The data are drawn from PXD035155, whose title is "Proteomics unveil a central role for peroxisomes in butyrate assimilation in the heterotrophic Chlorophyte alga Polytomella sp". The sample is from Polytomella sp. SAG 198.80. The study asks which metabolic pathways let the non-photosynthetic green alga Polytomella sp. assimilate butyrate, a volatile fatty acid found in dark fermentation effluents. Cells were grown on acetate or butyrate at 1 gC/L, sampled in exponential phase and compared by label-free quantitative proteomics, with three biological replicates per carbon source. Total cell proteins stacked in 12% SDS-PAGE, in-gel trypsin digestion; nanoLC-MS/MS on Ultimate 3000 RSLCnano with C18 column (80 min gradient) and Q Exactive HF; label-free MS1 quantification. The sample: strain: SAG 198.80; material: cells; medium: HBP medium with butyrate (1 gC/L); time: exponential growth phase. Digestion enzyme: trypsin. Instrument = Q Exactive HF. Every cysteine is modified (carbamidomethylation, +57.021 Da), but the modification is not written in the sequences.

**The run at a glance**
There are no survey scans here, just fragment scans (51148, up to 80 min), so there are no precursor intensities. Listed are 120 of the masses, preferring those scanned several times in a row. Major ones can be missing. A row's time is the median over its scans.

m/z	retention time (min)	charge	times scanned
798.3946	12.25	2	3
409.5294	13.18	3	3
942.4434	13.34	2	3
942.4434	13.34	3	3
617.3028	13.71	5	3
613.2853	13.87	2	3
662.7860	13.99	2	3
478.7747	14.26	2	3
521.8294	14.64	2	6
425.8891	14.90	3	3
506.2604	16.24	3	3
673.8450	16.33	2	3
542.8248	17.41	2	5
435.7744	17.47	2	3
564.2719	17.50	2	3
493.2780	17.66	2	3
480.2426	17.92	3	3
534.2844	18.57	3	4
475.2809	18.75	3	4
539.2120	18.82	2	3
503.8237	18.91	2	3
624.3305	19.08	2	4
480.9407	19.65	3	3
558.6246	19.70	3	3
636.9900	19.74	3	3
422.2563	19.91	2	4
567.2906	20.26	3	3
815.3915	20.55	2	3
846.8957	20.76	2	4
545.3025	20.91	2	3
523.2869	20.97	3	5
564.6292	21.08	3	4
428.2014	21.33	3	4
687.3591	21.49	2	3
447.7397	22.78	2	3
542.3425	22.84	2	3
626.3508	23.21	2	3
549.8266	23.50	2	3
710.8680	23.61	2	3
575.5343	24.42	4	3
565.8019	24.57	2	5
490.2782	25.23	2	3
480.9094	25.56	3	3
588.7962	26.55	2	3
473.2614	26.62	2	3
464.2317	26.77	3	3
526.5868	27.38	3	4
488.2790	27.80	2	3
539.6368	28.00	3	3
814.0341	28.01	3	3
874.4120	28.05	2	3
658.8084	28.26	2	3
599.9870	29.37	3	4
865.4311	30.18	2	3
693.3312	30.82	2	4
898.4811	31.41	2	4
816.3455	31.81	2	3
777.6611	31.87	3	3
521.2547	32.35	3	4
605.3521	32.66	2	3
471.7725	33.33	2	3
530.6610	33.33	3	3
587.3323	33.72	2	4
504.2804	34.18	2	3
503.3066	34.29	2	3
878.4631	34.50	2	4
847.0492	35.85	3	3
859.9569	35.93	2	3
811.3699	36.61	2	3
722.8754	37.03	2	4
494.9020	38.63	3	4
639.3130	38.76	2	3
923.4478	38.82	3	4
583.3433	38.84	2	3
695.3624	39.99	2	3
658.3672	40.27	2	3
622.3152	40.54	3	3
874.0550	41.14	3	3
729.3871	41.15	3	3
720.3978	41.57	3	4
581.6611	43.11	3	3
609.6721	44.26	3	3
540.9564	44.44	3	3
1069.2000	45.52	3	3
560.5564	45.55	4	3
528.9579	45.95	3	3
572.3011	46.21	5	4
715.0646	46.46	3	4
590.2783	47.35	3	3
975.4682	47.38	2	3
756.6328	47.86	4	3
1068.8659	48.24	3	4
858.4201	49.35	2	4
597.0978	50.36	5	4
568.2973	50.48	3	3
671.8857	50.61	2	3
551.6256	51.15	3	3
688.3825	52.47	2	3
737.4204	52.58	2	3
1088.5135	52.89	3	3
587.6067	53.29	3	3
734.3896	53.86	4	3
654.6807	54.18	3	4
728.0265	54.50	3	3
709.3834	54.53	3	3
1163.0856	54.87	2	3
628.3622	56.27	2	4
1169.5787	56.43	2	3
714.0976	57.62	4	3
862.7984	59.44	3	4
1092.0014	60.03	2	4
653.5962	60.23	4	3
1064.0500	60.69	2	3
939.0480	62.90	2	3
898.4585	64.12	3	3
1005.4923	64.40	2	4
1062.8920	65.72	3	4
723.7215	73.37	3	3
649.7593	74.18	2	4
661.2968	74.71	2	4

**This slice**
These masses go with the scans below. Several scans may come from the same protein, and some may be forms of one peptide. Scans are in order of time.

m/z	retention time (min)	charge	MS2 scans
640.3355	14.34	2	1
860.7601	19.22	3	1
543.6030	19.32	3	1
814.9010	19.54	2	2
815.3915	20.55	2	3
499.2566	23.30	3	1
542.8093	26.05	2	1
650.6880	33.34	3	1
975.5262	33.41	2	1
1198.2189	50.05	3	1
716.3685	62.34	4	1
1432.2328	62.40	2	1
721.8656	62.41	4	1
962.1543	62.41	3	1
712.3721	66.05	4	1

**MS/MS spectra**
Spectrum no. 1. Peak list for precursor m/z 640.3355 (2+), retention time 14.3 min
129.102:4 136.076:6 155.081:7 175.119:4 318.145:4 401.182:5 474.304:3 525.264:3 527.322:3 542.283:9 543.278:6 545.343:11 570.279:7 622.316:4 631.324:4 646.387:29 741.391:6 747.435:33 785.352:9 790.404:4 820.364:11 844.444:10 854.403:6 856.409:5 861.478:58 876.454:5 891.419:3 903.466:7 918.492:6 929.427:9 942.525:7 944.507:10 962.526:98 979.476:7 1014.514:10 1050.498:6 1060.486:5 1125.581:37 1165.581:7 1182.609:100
Candidate sequences:
1. PGYTNTTAVISR | 99%
Explained peaks:
175.119: y1
474.304: y4
545.343: y5
646.387: y6
747.435: y7
861.478: y8
962.526: y9
1125.581: y10
1182.609: y11
155.081: b2
318.145: b3
844.444: y8-NH3
944.507: y9-H2O
1165.581: y11-NH3
401.182: b4-H2O
631.324: precursor-H2O 2+
136.076: imm. Y

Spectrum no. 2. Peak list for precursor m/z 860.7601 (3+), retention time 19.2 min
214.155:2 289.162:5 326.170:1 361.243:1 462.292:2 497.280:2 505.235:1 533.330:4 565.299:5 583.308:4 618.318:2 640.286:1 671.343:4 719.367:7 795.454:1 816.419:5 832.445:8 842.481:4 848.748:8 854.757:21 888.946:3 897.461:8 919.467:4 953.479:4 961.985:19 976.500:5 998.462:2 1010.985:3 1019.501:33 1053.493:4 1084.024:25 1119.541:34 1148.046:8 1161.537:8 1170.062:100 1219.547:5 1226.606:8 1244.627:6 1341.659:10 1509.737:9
Candidate sequences:
1. QLTAEDEQRPAPGGGPGSLTLTDNR | 99%
Explained peaks:
289.162: y2
505.235: y4
618.318: y5
719.367: y6
832.445: y7
919.467: y8
976.500: y9
1244.627: y13
1341.659: y14
671.343: y14 2+
1509.737: y16
897.461: y18 2+
961.985: y19 2+
1019.501: y20 2+
1084.024: y21 2+
1119.541: y22 2+
1170.062: y23 2+
1226.606: y24 2+
888.946: y18-NH3 2+
953.479: y19-NH3 2+
1010.985: y20-NH3 2+
1161.537: y23-NH3 2+
326.170: b3-NH3
640.286: b6-H2O
1053.493: b9-H2O
214.155: a2
854.757: precursor-H2O 3+

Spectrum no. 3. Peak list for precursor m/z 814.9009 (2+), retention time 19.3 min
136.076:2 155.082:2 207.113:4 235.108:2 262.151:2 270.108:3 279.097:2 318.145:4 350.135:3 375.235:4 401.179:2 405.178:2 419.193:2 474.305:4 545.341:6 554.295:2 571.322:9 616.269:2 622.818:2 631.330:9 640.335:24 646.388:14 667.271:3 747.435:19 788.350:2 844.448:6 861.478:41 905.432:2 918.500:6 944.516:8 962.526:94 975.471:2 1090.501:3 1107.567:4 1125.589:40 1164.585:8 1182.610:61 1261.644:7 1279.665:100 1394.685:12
Against scan 1, the neutral mass is about 349.13 Da heavier. Shared peaks include that scan's y4, y5, y6, y7, y8, y9, y10 and y11. Shifted by that mass: scan 1's b3 to 667.271 (b6 here).
Candidate sequences:
1. AYDPGYTNTTAVISR | 99%
Explained peaks:
262.151: y2
375.235: y3
474.305: y4
545.341: y5
646.388: y6
747.435: y7
861.478: y8
962.526: y9
1125.589: y10
1182.610: y11
1279.665: y12
640.335: y12 2+
1394.685: y13
235.108: b2
350.135: b3
667.271: b6
844.448: y8-NH3
944.516: y9-H2O
554.295: y10-H2O 2+
1261.644: y12-H2O
631.330: y12-H2O 2+
207.113: a2
155.082: internal PG
270.108: internal DPG
279.097: internal YD
318.145: internal PGY
419.193: internal PGYT
136.076: imm. Y

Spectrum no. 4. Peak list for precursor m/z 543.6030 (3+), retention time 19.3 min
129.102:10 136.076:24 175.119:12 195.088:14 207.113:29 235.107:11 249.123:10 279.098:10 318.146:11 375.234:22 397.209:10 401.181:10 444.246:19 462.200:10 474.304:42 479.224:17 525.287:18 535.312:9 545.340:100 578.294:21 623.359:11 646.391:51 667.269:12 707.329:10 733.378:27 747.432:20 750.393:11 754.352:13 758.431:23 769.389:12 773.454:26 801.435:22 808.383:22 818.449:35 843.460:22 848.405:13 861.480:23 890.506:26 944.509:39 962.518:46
The same neutral mass as scan 3, in a different charge state and at about the same time. The peaks in common include that scan's b6, y3, y4, y5, y6, y7, y8 and y9.
Candidate sequences:
1. AYDPGYTNTTAVISR | 99%
Explained peaks:
175.119: y1
375.234: y3
474.304: y4
545.340: y5
646.391: y6
747.432: y7
861.480: y8
962.518: y9
235.107: b2
667.269: b6
843.460: y8-H2O
944.509: y9-H2O
207.113: a2
279.098: internal YD
318.146: internal PGY
136.076: imm. Y

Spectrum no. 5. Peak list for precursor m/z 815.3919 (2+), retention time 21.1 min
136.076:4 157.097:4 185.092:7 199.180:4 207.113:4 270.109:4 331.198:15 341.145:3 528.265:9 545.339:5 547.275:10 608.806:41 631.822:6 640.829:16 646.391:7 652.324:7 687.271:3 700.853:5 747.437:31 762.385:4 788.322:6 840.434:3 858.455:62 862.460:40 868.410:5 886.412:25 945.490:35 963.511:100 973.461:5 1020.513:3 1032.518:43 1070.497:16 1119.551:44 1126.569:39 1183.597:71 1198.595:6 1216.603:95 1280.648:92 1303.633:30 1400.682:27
Against scan 3, the neutral mass is about 0.98 Da heavier. Recurring here: scan 3's y5, y6 and y7. Moved by the same mass: that scan's y8 to 862.460, y9 to 963.511, y10 to 1126.569, y11 to 1183.597, y12 to 1280.648.
Candidate sequences:
1. AYDPGYTN[+0.9840]TTAVISR | 99%
Explained peaks:
545.339: y5
646.391: y6
747.437: y7
862.460: y8
963.511: y9
1126.569: y10
1183.597: y11
1280.648: y12
640.829: y12 2+
631.822: y12-H2O 2+
207.113: a2
270.109: internal DPG
136.076: imm. Y

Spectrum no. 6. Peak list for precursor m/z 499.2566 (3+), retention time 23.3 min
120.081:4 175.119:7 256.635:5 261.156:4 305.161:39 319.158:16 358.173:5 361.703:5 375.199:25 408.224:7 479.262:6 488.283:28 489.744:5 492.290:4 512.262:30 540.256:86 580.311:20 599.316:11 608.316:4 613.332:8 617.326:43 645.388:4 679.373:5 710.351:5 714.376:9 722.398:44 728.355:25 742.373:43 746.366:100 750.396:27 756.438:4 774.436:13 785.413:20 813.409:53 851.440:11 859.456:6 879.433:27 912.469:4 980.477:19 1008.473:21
Candidate sequences:
1. YRGYPIEEIAER | 99%
Explained peaks:
175.119: y1
375.199: y3
488.283: y4
617.326: y5
746.366: y6
859.456: y7
540.256: b4
319.158: b5 2+
750.396: b6
879.433: b7
1008.473: b8
358.173: y3-NH3
599.316: y5-H2O
728.355: y6-H2O
512.262: a4
722.398: a6
851.440: a7
980.477: a8

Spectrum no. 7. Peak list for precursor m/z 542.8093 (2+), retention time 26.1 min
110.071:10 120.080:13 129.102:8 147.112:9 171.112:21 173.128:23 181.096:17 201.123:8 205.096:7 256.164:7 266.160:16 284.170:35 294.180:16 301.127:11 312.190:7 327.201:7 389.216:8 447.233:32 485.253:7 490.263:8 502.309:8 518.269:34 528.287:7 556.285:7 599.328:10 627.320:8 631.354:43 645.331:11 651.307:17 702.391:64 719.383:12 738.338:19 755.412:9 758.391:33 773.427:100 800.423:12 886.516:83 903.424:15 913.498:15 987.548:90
Candidate sequences:
1. PTLAALAYHK | 99%
Explained peaks:
147.112: y1
284.170: y2
447.233: y3
518.269: y4
631.354: y5
702.391: y6
773.427: y7
886.516: y8
312.190: b3
129.102: y1-H2O
266.160: y2-H2O
181.096: b2-H2O
294.180: b3-H2O
171.112: a2
256.164: internal LAA
301.127: internal YH
327.201: internal AALA
110.071: imm. H

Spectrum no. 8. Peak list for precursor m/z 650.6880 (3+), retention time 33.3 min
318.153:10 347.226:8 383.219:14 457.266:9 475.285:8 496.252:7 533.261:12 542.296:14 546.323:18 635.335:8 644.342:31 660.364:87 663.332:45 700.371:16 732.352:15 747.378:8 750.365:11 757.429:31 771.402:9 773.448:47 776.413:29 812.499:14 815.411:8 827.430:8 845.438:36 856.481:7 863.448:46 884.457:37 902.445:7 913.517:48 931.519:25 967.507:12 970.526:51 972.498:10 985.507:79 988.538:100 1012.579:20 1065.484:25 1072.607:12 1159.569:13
Candidate sequences:
1. KYELEISVGGTINAQSLK | 99%
Explained peaks:
347.226: y3
475.285: y4
546.323: y5
660.364: y6
773.448: y7
931.519: y9
988.538: y10
663.332: b5
776.413: b6
863.448: b7
856.481: y8-H2O
970.526: y10-H2O
700.371: y14-NH3 2+
845.438: b7-H2O
635.335: a5

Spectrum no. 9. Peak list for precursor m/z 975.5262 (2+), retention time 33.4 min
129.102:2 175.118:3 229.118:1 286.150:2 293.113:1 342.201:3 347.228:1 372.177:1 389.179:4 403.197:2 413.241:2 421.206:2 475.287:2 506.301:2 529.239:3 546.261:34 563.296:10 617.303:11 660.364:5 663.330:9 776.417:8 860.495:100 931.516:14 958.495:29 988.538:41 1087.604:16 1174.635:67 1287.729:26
The same neutral mass as scan 8, in a different charge state and at about the same time. Shared peaks include scan 8's b5, b6, y3, y4, y6, y9 and y10.
Candidate sequences:
1. KYELEISVGGTINAQSLK | 99%
Explained peaks:
347.228: y3
475.287: y4
660.364: y6
931.516: y9
988.538: y10
1087.604: y11
1174.635: y12
1287.729: y13
421.206: b3
663.330: b5
776.417: b6
129.102: y1-H2O
403.197: b3-H2O
293.113: internal YE
372.177: internal ELE

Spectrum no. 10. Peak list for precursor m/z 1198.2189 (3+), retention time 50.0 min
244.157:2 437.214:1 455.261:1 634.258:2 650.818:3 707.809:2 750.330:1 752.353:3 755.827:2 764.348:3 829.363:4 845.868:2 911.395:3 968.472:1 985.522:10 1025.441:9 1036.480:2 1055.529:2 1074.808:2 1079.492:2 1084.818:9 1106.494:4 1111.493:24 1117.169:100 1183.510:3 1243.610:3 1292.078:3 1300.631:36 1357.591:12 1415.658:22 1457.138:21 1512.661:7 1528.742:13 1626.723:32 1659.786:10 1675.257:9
Candidate sequences:
1. TAAPPNQSLDYSENFLYMLDGGNSPNYRPNPK with a sodium ion in place of a proton (+21.982 Da) (unlocalised) | 40%
2. something unlisted | 60%
Explained peaks:
455.261: y4
985.522: y8
1243.610: y11
1300.631: y12
650.818: y12 2+
1415.658: y13
1528.742: y14
1659.786: y15
968.472: y17 2+
1457.138: y25 2+
1626.723: y28 2+
1117.169: y29 3+
1675.257: b30 2+
1055.529: y9-NH3
1512.661: y26-NH3 2+
750.330: b8-NH3
437.214: internal PPNQ

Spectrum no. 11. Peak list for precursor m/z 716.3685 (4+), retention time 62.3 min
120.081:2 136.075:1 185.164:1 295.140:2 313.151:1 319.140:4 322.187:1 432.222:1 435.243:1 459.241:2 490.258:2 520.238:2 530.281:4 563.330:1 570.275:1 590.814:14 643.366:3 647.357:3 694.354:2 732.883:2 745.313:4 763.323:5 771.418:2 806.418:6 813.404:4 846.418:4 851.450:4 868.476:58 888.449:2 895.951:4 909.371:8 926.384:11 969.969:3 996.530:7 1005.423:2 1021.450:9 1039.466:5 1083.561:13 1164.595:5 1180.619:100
Candidate sequences:
1. SNM[+15.9949]LETAYLVLFGNLPSQPQLAHFR | 99%
Explained peaks:
322.187: y2
459.241: y3
530.281: y4
643.366: y5
771.418: y6
868.476: y7
996.530: y8
1083.561: y9
1180.619: y10
590.814: y10 2+
647.357: y11 2+
732.883: y13 2+
806.418: y14 2+
763.323: b7
926.384: b8
1039.466: b9
851.450: y7-NH3
490.258: y8-NH3 2+
745.313: b7-H2O
909.371: b8-NH3
1021.450: b9-H2O
295.140: internal PSQ-H2O
313.151: internal PSQ
319.140: internal FGN
432.222: internal LFGN
120.081: imm. F
136.075: imm. Y

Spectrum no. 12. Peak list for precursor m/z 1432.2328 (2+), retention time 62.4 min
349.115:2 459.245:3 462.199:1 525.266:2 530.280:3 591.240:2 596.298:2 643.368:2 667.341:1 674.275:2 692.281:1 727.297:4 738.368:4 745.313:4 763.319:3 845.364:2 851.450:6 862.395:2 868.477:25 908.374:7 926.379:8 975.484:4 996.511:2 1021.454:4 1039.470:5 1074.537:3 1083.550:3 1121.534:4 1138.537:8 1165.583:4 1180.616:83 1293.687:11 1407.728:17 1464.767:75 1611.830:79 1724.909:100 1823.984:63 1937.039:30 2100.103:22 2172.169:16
Candidate sequences:
1. SNM[+15.9949]LETAYLVLFGNLPSQPQLAHFR as its M+1 isotope | 99%
Explained peaks:
459.245: y3
530.280: y4
643.368: y5
868.477: y7
996.511: y8
1083.550: y9
1180.616: y10
1293.687: y11
1407.728: y12
1464.767: y13
1611.830: y14
1724.909: y15
1823.984: y16
1937.039: y17
2100.103: y18
349.115: b3
462.199: b4
591.240: b5
692.281: b6
763.319: b7
926.379: b8
1039.470: b9
1138.537: b10
851.450: y7-NH3
674.275: b6-H2O
745.313: b7-H2O
908.374: b8-H2O
1021.454: b9-H2O
1074.537: b10-CH4SO
1121.534: b10-NH3

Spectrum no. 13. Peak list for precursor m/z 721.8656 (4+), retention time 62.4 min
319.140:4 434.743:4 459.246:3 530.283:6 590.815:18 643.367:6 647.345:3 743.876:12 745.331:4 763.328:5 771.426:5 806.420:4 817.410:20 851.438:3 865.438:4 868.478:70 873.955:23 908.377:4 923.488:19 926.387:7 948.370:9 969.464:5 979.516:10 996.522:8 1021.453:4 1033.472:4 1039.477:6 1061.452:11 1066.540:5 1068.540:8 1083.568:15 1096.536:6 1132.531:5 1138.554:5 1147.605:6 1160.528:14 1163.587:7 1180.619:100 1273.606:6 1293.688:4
Candidate sequences: no reliable match

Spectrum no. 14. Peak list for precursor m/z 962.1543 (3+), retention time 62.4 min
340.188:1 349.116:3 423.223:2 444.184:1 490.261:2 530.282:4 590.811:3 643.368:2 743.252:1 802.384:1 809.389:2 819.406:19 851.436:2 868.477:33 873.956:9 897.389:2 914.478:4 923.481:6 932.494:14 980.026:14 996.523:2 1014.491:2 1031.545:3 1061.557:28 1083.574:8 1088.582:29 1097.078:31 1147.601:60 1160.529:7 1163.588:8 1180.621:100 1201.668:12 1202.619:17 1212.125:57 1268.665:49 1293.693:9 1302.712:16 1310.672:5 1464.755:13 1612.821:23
Candidate sequences: none found

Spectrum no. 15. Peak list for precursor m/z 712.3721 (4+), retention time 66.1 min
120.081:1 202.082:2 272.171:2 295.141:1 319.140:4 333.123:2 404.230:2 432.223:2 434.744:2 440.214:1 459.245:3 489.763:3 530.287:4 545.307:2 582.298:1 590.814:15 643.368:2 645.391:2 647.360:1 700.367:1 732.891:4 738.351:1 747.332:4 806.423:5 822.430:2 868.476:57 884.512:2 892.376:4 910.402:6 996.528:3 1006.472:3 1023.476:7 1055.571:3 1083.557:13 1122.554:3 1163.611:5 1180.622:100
Against scan 11, this peptide measures about 15.99 Da lighter. Shared peaks include that scan's y7, y8, y9, y10, y10 2+, y11 2+, y13 2+ and y14 2+. Shifted by that mass: scan 11's b7 to 747.332, b8 to 910.402, b9 to 1023.476.
Candidate sequences:
1. SNMLETAYLVLFGNLPSQPQLAHFR | 99%
Explained peaks:
459.245: y3
530.287: y4
643.368: y5
868.476: y7
434.744: y7 2+
996.528: y8
1083.557: y9
1180.622: y10
590.814: y10 2+
647.360: y11 2+
732.891: y13 2+
806.423: y14 2+
202.082: b2
333.123: b3
747.332: b7
910.402: b8
1023.476: b9
1122.554: b10
1163.611: y10-NH3
582.298: y10-NH3 2+
892.376: b8-H2O
1006.472: b9-NH3
319.140: internal FGN
432.223: internal LFGN
120.081: imm. F

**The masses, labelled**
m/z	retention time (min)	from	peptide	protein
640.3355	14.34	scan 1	PGYTNTTAVISR	Citrate synthase (A0A7S0VEM7)
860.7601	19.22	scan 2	QLTAEDEQRPAPGGGPGSLTLTDNR	Citrate synthase (A0A7S0VEM7)
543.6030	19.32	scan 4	AYDPGYTNTTAVISR	Citrate synthase (A0A7S0VEM7)
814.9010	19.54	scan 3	AYDPGYTNTTAVISR	Citrate synthase (A0A7S0VEM7)
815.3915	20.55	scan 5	AYDPGYTN[+0.9840]TTAVISR	Citrate synthase (A0A7S0VEM7)
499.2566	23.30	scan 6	YRGYPIEEIAER	Citrate synthase (A0A7S0VEM7)
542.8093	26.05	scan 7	PTLAALAYHK	Citrate synthase (A0A7S0VEM7)
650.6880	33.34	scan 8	KYELEISVGGTINAQSLK	Citrate synthase (A0A7S0VEM7)
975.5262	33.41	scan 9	KYELEISVGGTINAQSLK	Citrate synthase (A0A7S0VEM7)
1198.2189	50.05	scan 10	TAAPPNQSLDYSENFLYMLDGGNSPNYRPNPK and a sodium ion in place of a proton (+21.982 Da), position not fixed by the fragments (only a guess)	Citrate synthase (A0A7S0VEM7), if the peptide is right
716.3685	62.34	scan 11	SNM[+15.9949]LETAYLVLFGNLPSQPQLAHFR	Citrate synthase (A0A7S0VEM7)
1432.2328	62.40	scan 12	SNM[+15.9949]LETAYLVLFGNLPSQPQLAHFR as its M+1 isotope	Citrate synthase (A0A7S0VEM7)
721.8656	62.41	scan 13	not assigned	-
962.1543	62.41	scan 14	not assigned	-
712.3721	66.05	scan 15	SNMLETAYLVLFGNLPSQPQLAHFR	Citrate synthase (A0A7S0VEM7)

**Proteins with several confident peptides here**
- Scans 1, 2, 3, 4, 5, 6, 7, 8, 9, 11, 12 and 15: 7 peptides of Citrate synthase (PPAR00522_LOCUS16963, A0A7S0VEM7, Polytomella parva). These scans cover residues 15-39, 43-60, 73-87, 100-136 and 208-217 of its 491 residues. Scan 10 may belong here too.